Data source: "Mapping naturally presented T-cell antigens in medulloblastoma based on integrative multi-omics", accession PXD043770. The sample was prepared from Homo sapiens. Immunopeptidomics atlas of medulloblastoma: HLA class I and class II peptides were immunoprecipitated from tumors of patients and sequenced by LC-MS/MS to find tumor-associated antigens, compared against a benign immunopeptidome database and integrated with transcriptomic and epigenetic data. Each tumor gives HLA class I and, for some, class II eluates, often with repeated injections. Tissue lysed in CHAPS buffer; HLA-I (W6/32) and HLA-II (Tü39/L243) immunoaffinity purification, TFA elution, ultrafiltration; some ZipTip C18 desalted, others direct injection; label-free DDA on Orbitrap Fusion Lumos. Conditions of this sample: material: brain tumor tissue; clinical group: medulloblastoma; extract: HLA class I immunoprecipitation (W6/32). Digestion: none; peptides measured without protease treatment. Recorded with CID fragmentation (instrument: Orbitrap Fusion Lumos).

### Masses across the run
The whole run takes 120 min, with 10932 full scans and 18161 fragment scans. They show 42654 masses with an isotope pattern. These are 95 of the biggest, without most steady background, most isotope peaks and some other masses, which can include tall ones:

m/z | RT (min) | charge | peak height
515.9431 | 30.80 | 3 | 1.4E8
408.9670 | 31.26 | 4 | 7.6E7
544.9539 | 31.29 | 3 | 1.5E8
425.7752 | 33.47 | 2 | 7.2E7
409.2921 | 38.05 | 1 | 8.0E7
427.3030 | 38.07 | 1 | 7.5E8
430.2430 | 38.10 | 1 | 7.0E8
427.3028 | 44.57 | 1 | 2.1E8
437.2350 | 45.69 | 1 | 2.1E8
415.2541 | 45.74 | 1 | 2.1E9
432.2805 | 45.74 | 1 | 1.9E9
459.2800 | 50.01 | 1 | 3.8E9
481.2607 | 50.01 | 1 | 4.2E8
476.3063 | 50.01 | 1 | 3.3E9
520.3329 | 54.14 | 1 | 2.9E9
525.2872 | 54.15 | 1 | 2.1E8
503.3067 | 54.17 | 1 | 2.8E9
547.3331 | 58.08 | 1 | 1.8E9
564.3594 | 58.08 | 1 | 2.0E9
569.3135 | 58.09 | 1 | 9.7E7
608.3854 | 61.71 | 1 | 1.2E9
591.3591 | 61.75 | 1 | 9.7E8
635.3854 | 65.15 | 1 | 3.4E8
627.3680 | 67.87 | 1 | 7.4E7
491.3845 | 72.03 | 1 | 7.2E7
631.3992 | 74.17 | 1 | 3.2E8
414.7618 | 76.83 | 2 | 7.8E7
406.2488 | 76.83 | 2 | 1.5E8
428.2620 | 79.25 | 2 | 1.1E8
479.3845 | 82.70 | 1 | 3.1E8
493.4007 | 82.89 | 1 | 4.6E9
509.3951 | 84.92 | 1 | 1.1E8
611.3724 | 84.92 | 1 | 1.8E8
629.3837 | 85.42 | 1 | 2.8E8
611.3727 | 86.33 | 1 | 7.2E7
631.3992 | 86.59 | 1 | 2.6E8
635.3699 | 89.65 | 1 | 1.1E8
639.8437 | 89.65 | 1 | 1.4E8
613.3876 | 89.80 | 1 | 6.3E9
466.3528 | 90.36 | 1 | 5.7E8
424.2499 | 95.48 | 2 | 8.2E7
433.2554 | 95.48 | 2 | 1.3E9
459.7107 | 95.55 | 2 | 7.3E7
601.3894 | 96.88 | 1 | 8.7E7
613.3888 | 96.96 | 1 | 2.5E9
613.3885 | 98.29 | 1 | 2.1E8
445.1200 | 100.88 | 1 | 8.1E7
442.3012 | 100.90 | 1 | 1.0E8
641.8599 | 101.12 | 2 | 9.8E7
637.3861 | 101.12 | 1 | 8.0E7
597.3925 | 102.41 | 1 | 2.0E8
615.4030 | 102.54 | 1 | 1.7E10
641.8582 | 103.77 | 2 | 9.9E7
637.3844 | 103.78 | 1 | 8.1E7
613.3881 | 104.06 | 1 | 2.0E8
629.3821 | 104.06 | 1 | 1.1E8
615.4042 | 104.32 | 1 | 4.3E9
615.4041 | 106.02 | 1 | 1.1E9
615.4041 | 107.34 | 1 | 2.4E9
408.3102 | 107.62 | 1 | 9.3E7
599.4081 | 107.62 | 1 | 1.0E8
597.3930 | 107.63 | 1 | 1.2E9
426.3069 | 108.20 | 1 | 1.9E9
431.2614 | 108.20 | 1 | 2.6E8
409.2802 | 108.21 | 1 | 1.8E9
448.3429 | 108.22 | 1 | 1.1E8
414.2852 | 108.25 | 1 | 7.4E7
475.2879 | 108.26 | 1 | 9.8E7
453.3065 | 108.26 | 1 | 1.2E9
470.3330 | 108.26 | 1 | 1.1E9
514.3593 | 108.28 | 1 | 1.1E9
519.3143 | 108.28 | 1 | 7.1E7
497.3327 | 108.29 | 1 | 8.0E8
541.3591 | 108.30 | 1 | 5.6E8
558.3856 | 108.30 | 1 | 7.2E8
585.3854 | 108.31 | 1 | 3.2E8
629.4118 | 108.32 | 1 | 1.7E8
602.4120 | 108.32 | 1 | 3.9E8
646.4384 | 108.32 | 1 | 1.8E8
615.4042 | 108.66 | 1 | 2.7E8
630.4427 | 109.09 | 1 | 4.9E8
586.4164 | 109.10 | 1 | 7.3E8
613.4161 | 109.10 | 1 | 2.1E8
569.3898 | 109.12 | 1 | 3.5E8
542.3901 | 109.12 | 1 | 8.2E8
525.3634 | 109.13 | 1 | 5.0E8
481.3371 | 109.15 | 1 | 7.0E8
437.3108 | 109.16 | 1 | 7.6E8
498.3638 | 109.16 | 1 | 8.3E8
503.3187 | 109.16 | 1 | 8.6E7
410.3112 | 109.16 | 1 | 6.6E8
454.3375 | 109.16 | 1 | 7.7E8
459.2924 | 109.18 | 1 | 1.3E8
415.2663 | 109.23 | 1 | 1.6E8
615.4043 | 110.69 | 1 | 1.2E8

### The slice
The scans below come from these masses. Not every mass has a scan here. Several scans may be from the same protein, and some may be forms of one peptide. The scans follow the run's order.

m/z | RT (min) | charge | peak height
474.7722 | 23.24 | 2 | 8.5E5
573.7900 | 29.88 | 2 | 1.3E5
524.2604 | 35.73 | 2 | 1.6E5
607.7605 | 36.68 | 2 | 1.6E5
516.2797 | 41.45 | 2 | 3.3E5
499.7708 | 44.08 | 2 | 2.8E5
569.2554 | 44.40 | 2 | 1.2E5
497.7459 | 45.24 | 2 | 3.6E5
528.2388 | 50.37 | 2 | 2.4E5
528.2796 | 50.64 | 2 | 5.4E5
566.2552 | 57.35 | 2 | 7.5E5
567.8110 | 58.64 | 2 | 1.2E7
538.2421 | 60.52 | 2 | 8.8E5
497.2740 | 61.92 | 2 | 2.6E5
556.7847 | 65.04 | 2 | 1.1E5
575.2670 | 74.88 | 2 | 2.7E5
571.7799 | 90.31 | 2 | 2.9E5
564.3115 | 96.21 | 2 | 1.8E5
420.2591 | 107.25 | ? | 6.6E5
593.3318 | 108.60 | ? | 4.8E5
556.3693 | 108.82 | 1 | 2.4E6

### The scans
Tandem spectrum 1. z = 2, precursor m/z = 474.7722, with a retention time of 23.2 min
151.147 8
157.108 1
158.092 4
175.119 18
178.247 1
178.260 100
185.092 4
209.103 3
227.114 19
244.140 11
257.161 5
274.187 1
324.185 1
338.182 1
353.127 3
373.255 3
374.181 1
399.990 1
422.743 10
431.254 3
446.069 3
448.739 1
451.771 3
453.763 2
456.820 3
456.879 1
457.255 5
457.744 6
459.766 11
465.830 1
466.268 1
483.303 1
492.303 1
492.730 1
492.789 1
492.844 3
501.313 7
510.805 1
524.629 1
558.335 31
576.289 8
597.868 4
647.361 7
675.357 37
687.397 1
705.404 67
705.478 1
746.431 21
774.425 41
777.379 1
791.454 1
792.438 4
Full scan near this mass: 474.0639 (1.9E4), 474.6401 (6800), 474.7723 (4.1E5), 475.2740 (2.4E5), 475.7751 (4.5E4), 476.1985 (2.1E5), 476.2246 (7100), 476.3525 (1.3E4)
Putative IDs:
#1 SRFGGAVVR (0.99)
From: Vascular endothelial growth factor A, long form (VEGFA, P15692)
Fragment ions: 175.12 y1 | 274.19 y2 | 373.26 y3 | 501.31 y5 | 558.34 y6 | 705.40 y7 | 431.25 y8++ | 244.14 b2 | 576.29 b6 | 675.36 b7 | 338.18 b7++ | 774.43 b8 | 157.11 y1-H2O | 158.09 y1-NH3 | 257.16 y2-NH3 | 422.74 y8-NH3++ | 227.11 b2-NH3 | 374.18 b3-NH3 | 647.36 a7 | 746.43 a8

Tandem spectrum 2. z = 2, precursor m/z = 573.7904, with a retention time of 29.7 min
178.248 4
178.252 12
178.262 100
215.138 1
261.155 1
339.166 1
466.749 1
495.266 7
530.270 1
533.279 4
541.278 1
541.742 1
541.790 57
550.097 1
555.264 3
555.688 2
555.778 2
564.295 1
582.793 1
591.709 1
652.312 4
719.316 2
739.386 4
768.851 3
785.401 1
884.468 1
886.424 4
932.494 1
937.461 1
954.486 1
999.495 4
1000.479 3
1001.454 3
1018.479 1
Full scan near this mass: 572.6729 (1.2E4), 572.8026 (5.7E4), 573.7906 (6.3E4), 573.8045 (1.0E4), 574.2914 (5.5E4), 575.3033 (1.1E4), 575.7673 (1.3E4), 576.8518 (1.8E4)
Putative IDs:
#1 FIM[Oxidation]FPFCLI (0.90)
From: Olfactory receptor 10A7 (OR10A7, Q8NGE5)
Fragment ions: 495.27 y4 | 739.39 y6 | 886.42 y7 | 999.50 y8 | 261.16 b2 | 555.26 b4 | 652.31 b5 | 541.79 precursor-CH4SO++

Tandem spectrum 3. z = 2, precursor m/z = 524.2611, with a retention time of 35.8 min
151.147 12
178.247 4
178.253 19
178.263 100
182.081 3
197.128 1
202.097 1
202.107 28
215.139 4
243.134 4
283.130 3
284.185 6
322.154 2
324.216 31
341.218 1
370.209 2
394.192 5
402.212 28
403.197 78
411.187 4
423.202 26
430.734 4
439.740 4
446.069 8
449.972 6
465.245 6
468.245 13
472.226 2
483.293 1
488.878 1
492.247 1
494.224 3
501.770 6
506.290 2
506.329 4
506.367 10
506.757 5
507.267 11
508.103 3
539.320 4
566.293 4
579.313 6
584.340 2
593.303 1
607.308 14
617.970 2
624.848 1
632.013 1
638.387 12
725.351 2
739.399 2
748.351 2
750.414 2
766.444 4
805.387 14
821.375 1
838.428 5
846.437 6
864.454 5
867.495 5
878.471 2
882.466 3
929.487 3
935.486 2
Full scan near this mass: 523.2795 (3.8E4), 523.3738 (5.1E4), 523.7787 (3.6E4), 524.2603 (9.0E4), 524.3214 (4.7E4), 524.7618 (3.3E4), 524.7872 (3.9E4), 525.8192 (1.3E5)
Putative IDs:
#1 ELPDGITRM[Oxidation] (0.99)
From: R3H domain-containing protein 1 (R3HDM1, Q15032)
Fragment ions: 322.15 y2 | 423.20 y3 | 593.30 y5 | 805.39 y7 | 403.20 y7++ | 243.13 b2 | 882.47 b8 | 394.19 y7-H2O++ | 494.22 b5-H2O | 607.31 b6-H2O | 864.45 b8-H2O | 215.14 a2

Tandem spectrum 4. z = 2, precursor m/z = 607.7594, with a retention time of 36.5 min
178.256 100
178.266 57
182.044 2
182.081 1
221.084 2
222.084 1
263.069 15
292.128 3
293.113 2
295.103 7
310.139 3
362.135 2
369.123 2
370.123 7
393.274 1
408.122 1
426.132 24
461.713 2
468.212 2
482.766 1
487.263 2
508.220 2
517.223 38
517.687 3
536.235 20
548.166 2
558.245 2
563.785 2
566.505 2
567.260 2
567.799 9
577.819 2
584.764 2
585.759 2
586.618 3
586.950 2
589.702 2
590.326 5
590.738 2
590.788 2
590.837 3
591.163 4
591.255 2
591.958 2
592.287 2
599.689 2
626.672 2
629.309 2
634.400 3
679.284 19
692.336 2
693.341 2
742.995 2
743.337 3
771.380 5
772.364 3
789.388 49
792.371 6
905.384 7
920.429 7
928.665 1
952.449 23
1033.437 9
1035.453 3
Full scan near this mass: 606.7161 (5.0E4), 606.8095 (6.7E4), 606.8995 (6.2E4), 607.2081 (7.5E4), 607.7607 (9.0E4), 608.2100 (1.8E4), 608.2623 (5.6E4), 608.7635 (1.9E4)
Putative IDs:
#1 DM[Oxidation]YPRPEQY (0.99)
From: Zinc finger protein ZIC 1 (ZIC1, Q15915)
Fragment ions: 182.08 y1 | 310.14 y2 | 536.24 y4 | 692.34 y5 | 789.39 y6 | 952.45 y7 | 263.07 b2 | 426.13 b3 | 679.28 b5 | 905.38 b7 | 1033.44 b8 | 517.22 b8++ | 292.13 y2-H2O | 293.11 y2-NH3 | 771.38 y6-H2O | 772.36 y6-NH3 | 468.21 y7-NH3++ | 362.14 b3-CH4SO | 408.12 b3-H2O | 508.22 b8-H2O++

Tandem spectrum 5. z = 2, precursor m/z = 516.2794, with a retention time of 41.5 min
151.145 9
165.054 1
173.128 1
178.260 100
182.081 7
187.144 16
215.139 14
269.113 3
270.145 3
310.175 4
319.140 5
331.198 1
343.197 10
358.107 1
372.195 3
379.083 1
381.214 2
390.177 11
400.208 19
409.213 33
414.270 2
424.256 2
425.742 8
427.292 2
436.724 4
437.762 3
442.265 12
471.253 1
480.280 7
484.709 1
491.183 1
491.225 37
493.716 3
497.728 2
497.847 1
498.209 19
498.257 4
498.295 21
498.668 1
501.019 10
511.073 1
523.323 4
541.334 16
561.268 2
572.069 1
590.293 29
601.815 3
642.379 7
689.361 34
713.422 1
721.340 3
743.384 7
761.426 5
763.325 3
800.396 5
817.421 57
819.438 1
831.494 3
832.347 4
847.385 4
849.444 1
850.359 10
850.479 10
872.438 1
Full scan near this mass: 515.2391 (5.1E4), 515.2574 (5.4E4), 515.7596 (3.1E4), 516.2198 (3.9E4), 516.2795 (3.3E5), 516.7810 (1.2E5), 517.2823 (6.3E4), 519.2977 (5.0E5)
Putative IDs:
#1 TLQVVTAHY (0.99)
From: Endothelin-converting enzyme 1 (ECE1, P42892)
Fragment ions: 182.08 y1 | 319.14 y2 | 390.18 y3 | 491.23 y4 | 590.29 y5 | 689.36 y6 | 817.42 y7 | 409.21 y7++ | 215.14 b2 | 343.20 b3 | 442.27 b4 | 541.33 b5 | 642.38 b6 | 713.42 b7 | 850.48 b8 | 425.74 b8++ | 800.40 y7-NH3 | 400.21 y7-H2O++ | 424.26 b4-H2O | 523.32 b5-H2O | 187.14 a2 | 414.27 a4

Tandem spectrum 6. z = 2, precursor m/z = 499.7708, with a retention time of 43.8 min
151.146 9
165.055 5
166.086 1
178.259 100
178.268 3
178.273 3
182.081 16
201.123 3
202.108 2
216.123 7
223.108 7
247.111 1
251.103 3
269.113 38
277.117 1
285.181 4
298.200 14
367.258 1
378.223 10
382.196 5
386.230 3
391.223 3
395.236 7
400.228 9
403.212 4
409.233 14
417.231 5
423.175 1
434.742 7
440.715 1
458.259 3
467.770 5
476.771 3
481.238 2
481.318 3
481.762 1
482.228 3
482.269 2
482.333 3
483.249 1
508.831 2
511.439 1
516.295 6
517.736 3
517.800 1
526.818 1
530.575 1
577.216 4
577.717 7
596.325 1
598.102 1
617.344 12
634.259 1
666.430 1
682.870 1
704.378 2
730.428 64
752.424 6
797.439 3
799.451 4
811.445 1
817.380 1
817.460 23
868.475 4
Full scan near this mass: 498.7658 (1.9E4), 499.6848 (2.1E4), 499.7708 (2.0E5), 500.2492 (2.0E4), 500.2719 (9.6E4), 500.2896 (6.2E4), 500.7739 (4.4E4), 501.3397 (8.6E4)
Putative IDs:
#1 VM[Oxidation]RLTISY (0.99)
From: Hypoxia-inducible factor 1-alpha (HIF1A, Q16665)
Fragment ions: 182.08 y1 | 269.11 y2 | 382.20 y3 | 483.25 y4 | 596.33 y5 | 752.42 y6 | 247.11 b2 | 403.21 b3 | 516.30 b4 | 617.34 b5 | 730.43 b6 | 817.46 b7 | 409.23 b7++ | 251.10 y2-H2O | 666.43 b6-CH4SO | 799.45 b7-H2O | 400.23 b7-H2O++ | 467.77 precursor-CH4SO++ | 201.12 int(IS)

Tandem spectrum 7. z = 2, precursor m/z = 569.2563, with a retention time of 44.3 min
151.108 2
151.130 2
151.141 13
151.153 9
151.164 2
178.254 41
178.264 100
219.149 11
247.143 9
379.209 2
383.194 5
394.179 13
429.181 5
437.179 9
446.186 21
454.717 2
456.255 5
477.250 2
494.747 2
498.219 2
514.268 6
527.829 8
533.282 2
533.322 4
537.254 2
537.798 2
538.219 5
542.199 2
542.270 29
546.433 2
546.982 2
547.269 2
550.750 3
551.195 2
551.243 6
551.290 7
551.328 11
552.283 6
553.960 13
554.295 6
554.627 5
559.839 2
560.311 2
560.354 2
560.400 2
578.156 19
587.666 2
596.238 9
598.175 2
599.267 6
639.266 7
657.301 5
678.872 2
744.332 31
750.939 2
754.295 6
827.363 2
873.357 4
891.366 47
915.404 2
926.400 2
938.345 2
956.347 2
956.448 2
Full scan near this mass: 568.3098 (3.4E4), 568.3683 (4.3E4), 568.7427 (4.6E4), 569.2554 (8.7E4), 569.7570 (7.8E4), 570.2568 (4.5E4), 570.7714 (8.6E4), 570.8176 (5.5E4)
Putative IDs:
#1 FVM[Oxidation]SDYRGF (0.99)
From: Diamine acetyltransferase 1 (SAT1, P21673)
Fragment ions: 379.21 y3 | 542.27 y4 | 657.30 y5 | 744.33 y6 | 891.37 y7 | 446.19 y7++ | 247.14 b2 | 394.18 b3 | 596.24 b5 | 915.40 b7 | 827.36 y7-CH4SO | 873.36 y7-H2O | 437.18 y7-H2O++ | 219.15 a2 | 537.25 precursor-CH4SO++

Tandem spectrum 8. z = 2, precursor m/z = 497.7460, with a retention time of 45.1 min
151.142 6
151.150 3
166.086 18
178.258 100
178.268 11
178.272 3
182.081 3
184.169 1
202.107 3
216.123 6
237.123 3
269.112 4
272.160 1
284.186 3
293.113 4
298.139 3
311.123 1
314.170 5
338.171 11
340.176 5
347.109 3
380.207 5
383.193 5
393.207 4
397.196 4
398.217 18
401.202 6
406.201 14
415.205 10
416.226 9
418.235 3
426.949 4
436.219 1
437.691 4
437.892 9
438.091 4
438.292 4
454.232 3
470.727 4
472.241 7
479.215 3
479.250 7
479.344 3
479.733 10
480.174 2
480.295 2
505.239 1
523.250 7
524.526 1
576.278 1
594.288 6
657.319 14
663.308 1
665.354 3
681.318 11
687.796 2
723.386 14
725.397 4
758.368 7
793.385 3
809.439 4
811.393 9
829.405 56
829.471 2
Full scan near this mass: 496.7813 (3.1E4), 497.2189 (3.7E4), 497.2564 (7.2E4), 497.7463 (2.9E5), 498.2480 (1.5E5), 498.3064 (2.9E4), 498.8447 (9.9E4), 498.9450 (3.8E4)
Putative IDs:
#1 ELASAGQTAF (0.99)
From: Zinc finger protein ZIC 1 (ZIC1, Q15915)
Fragment ions: 166.09 y1 | 237.12 y2 | 338.17 y3 | 523.25 y5 | 594.29 y6 | 681.32 y7 | 314.17 b3 | 401.20 b4 | 472.24 b5 | 657.32 b7 | 758.37 b8 | 829.41 b9 | 505.24 y5-H2O | 576.28 y6-H2O | 663.31 y7-H2O | 383.19 b4-H2O | 454.23 b5-H2O | 811.39 b9-H2O | 272.16 int(LAS)

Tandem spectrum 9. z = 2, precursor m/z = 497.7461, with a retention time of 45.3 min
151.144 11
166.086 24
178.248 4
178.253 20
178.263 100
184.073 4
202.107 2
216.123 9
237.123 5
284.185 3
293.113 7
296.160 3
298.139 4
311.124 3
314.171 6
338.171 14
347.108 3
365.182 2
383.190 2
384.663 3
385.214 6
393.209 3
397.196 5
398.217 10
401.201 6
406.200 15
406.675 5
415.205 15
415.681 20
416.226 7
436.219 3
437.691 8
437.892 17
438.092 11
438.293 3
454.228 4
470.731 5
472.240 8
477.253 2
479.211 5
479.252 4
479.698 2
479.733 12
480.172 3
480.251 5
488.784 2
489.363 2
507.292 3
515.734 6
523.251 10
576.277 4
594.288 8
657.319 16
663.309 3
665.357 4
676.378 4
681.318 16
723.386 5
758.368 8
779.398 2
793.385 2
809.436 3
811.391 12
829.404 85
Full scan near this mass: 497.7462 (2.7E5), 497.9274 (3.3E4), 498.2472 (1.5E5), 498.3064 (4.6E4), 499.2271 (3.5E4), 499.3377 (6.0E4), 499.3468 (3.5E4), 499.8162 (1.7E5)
The same precursor as scan 8 and at about the same time. Shared peaks include that scan's b8, b9, y1, y2, y3, y5, y6 and y7.
Putative IDs:
#1 ELASAGQTAF (0.99)
From: Zinc finger protein ZIC 1 (ZIC1, Q15915)
Fragment ions: 166.09 y1 | 237.12 y2 | 338.17 y3 | 523.25 y5 | 594.29 y6 | 681.32 y7 | 314.17 b3 | 401.20 b4 | 472.24 b5 | 657.32 b7 | 758.37 b8 | 829.40 b9 | 576.28 y6-H2O | 663.31 y7-H2O | 296.16 b3-H2O | 383.19 b4-H2O | 454.23 b5-H2O | 811.39 b9-H2O

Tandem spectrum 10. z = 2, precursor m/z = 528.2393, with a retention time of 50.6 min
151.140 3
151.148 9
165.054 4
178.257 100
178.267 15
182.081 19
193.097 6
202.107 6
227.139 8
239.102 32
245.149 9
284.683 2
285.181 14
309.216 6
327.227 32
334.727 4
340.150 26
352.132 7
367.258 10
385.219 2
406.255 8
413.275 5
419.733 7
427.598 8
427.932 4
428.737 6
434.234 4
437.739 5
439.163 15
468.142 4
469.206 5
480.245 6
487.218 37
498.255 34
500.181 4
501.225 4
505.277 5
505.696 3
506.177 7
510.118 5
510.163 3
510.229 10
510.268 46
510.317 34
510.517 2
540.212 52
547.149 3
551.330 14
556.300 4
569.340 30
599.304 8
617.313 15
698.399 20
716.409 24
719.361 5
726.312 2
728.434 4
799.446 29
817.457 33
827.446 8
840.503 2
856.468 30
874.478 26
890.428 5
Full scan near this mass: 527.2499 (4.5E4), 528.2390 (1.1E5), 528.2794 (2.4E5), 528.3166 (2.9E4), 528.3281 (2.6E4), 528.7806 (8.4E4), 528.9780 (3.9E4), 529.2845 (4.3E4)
Putative IDs:
#1 EVTSVTSWM[Oxidation] (0.99)
From: Sorting nexin-14 (SNX14, Q9Y5W7)
Fragment ions: 352.13 y2 | 439.16 y3 | 540.21 y4 | 726.31 y6 | 617.31 b6 | 890.43 b8 | 498.26 b5-H2O | 599.30 b6-H2O
Looks chimeric with: EVRAIFTGY, charge 2, m/z 528.28; its peaks: 182.08 y1 | 239.10 y2 | 340.15 y3 | 385.22 b3 | 487.22 y4 | 569.34 b5 | 716.41 b6 | 817.46 b7 | 874.48 b8

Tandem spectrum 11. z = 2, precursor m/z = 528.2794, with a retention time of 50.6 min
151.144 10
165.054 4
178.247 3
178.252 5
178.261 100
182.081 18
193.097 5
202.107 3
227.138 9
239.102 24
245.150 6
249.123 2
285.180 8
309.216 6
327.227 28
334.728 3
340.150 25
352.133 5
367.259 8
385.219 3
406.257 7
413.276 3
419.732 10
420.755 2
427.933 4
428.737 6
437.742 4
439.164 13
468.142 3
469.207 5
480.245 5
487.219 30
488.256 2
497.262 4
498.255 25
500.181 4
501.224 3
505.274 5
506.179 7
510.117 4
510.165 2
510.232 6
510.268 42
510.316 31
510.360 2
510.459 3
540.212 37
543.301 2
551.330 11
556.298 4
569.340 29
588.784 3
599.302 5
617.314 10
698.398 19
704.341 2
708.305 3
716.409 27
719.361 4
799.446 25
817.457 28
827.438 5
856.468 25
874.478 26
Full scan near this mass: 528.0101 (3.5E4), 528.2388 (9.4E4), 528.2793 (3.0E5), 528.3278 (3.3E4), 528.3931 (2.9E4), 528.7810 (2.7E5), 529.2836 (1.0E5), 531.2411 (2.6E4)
Putative IDs:
#1 EVRAIFTGY (0.99)
From: 2',3'-cyclic-nucleotide 3'-phosphodiesterase (CNP, P09543)
Fragment ions: 182.08 y1 | 239.10 y2 | 340.15 y3 | 487.22 y4 | 827.44 y7 | 385.22 b3 | 569.34 b5 | 716.41 b6 | 817.46 b7 | 874.48 b8 | 437.74 b8++ | 469.21 y4-H2O | 551.33 b5-H2O | 698.40 b6-H2O | 799.45 b7-H2O | 856.47 b8-H2O | 428.74 b8-H2O++ | 249.12 int(FT)
Looks chimeric with: EVTSVTSWM[Oxidation], charge 2, m/z 528.24; its peaks: 352.13 y2 | 439.16 y3 | 540.21 y4 | 617.31 b6 | 704.34 b7

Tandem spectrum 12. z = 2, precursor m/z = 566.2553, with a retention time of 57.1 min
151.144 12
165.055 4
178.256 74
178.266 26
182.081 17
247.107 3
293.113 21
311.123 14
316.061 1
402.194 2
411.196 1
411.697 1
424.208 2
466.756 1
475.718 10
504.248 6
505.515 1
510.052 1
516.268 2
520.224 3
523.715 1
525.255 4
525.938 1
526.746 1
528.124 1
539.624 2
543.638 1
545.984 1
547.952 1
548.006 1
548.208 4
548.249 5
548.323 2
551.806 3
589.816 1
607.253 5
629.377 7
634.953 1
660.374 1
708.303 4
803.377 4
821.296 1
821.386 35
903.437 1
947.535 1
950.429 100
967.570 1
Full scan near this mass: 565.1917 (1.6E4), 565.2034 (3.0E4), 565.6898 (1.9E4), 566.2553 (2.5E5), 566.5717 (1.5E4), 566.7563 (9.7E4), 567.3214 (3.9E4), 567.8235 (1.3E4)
Putative IDs:
#1 M[Oxidation]PQFSTIEY (0.99)
From: Protein transport protein Sec23B (SEC23B, Q15437)
Fragment ions: 182.08 y1 | 311.12 y2 | 424.21 y3 | 525.26 y4 | 520.22 b4 | 607.25 b5 | 708.30 b6 | 821.39 b7 | 950.43 b8 | 293.11 y2-H2O | 803.38 b7-H2O

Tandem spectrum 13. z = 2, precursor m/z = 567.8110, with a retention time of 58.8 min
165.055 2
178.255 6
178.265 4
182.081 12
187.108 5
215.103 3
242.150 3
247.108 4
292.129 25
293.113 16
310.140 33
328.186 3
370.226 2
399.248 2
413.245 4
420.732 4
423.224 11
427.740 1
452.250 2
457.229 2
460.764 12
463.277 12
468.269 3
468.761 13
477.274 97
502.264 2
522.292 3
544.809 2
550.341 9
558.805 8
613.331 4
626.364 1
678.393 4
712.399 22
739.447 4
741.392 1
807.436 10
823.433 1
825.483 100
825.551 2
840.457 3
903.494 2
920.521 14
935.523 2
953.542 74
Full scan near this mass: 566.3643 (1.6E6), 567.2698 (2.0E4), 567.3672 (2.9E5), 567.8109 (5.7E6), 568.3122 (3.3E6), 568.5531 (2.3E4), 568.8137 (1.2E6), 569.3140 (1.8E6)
Putative IDs:
#1 DVIERVIQY (0.99)
From: Nipped-B-like protein (NIPBL, Q6KC79)
Fragment ions: 182.08 y1 | 310.14 y2 | 423.22 y3 | 522.29 y4 | 678.39 y5 | 807.44 y6 | 920.52 y7 | 460.76 y7++ | 215.10 b2 | 328.19 b3 | 457.23 b4 | 613.33 b5 | 712.40 b6 | 825.48 b7 | 413.25 b7++ | 953.54 b8 | 477.27 b8++ | 292.13 y2-H2O | 293.11 y2-NH3 | 903.49 y7-NH3 | 452.25 y7-NH3++ | 935.52 b8-H2O | 468.27 b8-H2O++ | 468.76 b8-NH3++ | 187.11 a2 | 558.81 precursor-H2O++ | 242.15 int(IQ)

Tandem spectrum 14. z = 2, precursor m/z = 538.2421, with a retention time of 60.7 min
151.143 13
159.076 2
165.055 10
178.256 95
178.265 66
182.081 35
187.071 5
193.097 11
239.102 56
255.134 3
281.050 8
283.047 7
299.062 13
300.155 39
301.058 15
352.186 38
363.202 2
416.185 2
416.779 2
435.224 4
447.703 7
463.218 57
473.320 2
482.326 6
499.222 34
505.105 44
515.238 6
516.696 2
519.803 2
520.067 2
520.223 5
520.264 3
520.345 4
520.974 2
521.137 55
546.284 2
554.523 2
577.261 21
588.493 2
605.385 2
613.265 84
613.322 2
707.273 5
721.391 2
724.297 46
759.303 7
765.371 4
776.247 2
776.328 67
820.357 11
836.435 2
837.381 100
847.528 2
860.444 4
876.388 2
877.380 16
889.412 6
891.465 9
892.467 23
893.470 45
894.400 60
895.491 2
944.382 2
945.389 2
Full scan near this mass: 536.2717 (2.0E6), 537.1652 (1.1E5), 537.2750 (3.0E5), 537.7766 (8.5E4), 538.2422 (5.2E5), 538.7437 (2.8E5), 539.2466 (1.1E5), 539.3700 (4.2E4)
Putative IDs:
#1 DAIYNM[Oxidation]IGY (0.99)
From: Endothelin-converting enzyme 1 (ECE1, P42892)
Fragment ions: 182.08 y1 | 239.10 y2 | 352.19 y3 | 499.22 y4 | 613.27 y5 | 776.33 y6 | 889.41 y7 | 187.07 b2 | 300.16 b3 | 463.22 b4 | 577.26 b5 | 724.30 b6 | 837.38 b7 | 894.40 b8 | 759.30 y6-NH3 | 707.27 b6-NH3 | 820.36 b7-NH3 | 876.39 b8-H2O | 877.38 b8-NH3 | 159.08 a2 | 435.22 a4

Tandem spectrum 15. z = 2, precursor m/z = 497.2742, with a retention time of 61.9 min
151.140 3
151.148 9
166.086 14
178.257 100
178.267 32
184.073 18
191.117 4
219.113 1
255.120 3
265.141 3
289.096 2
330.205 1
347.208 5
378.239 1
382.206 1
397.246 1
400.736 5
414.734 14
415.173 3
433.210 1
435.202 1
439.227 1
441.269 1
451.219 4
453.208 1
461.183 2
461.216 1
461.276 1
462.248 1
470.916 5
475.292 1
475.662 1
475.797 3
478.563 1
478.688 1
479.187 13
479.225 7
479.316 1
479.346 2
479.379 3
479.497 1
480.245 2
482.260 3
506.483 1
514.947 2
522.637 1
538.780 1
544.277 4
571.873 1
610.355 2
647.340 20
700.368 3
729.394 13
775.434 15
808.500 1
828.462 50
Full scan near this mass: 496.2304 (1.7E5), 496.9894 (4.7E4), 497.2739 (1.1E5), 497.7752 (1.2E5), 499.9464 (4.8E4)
Putative IDs:
#1 AFKPGDLVF (0.99)
From: Hepatoma-derived growth factor-related protein 2 (HDGFL2, Q7Z4V5)
Fragment ions: 166.09 y1 | 378.24 y3 | 647.34 y6 | 775.43 y7 | 219.11 b2 | 347.21 b3 | 729.39 b7 | 828.46 b8 | 414.73 b8++ | 191.12 a2 | 482.26 int(PGDLV)

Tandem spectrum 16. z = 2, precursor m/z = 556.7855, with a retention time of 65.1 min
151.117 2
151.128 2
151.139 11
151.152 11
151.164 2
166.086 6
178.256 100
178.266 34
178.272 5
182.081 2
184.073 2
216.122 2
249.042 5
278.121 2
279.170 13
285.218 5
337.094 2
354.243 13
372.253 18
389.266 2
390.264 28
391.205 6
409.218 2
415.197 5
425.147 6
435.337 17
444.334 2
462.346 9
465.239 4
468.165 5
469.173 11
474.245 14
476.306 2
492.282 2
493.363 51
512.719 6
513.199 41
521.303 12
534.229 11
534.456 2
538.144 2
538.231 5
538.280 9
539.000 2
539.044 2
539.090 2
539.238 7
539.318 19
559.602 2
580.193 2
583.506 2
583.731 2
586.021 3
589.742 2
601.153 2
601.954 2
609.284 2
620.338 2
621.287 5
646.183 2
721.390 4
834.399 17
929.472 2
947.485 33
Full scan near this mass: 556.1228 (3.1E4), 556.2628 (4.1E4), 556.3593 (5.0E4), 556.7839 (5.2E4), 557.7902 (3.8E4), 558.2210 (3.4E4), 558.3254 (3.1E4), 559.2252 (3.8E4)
Putative IDs:
#1 EVYTQGGVIF (0.90)
From: DNA repair endonuclease XPF (ERCC4, Q92889)
Fragment ions: 166.09 y1 | 279.17 y2 | 492.28 y5 | 620.34 y6 | 721.39 y7 | 621.29 b5 | 834.40 b8 | 947.49 b9 | 929.47 b9-H2O

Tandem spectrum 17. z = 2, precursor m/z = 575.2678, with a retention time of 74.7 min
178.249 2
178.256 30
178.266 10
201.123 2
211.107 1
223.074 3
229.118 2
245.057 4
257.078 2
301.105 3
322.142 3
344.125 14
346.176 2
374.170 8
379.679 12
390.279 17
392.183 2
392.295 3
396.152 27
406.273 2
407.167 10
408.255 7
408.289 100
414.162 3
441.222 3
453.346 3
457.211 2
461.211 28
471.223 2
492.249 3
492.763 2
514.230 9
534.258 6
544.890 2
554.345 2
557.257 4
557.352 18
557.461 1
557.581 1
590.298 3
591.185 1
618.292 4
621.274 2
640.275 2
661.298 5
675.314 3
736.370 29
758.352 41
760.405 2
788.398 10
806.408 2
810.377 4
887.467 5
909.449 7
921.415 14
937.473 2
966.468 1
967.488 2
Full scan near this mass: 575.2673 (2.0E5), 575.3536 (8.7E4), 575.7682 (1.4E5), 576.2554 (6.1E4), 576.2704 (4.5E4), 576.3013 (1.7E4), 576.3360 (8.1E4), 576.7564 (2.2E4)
Putative IDs: not identified

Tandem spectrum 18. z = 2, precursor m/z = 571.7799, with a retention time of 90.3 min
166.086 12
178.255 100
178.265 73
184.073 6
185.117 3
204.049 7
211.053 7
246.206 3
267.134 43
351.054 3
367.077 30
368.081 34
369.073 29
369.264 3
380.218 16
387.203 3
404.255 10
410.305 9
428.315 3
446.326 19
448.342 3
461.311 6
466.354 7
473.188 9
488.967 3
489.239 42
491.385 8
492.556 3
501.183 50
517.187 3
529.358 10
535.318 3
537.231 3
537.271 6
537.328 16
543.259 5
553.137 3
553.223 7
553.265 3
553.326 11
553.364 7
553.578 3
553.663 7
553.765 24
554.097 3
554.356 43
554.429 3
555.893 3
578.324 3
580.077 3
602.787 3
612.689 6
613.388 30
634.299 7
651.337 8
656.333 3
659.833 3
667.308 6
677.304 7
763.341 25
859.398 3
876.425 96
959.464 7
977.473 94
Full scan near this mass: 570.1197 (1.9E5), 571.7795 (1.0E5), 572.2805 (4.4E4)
Putative IDs:
#1 NPFQFEITF (0.99)
From: Histone chaperone ASF1A (ASF1A, Q9Y294)
Fragment ions: 166.09 y1 | 267.13 y2 | 380.22 y3 | 656.33 y5 | 634.30 b5 | 763.34 b6 | 876.43 b7 | 977.47 b8 | 859.40 b7-NH3 | 959.46 b8-H2O

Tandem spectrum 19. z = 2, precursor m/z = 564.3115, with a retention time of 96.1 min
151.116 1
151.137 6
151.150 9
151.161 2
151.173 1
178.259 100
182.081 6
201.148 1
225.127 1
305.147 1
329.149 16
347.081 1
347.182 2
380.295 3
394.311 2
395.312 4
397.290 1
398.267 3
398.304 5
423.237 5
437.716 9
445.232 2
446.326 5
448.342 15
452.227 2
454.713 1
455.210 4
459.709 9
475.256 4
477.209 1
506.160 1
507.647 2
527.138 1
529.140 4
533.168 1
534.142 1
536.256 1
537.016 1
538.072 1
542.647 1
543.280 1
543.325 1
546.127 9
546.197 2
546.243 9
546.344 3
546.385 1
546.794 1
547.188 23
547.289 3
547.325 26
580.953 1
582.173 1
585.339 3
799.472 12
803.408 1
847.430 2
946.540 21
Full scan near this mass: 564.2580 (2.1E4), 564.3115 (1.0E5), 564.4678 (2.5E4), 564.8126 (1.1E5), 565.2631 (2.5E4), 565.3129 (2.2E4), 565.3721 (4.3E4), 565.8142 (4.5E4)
Putative IDs:
#1 LPFLNTIFY (0.85)
From: Endothelin-converting enzyme 1 (ECE1, P42892)
Fragment ions: 182.08 y1 | 329.15 y2 | 543.28 y4 | 585.34 b5 | 799.47 b7 | 946.54 b8

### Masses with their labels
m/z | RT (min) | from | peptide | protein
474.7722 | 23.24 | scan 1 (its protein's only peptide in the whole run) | SRFGGAVVR | VEGFA (rests on one peptide)
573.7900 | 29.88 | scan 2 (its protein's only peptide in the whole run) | FIM[Oxidation]FPFCLI | OR10A7 (rests on one peptide)
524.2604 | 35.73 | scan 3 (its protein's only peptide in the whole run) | ELPDGITRM[Oxidation] | R3HDM1 (rests on one peptide)
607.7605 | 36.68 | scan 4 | DM[Oxidation]YPRPEQY | ZIC1
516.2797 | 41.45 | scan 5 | TLQVVTAHY | ECE1
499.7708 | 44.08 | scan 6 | VM[Oxidation]RLTISY | HIF1A
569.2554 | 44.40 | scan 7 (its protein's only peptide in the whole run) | FVM[Oxidation]SDYRGF | SAT1 (rests on one peptide)
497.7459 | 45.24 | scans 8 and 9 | ELASAGQTAF | ZIC1
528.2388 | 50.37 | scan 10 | EVTSVTSWM[Oxidation] | SNX14
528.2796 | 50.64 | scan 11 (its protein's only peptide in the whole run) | EVRAIFTGY | CNP (rests on one peptide)
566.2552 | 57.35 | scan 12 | M[Oxidation]PQFSTIEY | SEC23B
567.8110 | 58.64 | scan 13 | DVIERVIQY | NIPBL
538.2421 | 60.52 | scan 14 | DAIYNM[Oxidation]IGY | ECE1
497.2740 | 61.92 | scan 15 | AFKPGDLVF | HDGFL2
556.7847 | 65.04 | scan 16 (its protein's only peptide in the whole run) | EVYTQGGVIF | ERCC4 (rests on one peptide)
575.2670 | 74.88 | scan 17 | unknown | -
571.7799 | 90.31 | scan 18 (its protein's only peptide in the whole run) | NPFQFEITF | ASF1A (rests on one peptide)
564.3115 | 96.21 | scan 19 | LPFLNTIFY | ECE1
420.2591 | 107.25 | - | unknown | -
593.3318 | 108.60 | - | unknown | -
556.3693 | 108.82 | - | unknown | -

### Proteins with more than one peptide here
- Scans 4, 8 and 9: 2 peptides of Zinc finger protein ZIC 1 (ZIC1, Q15915). These scans cover residues 55-64 and 170-178 of its 447 residues.
- Scans 5, 14 and 19: 3 peptides of Endothelin-converting enzyme 1 (ECE1, P42892). These scans cover residues 223-231, 349-357 and 498-506 of its 770 residues.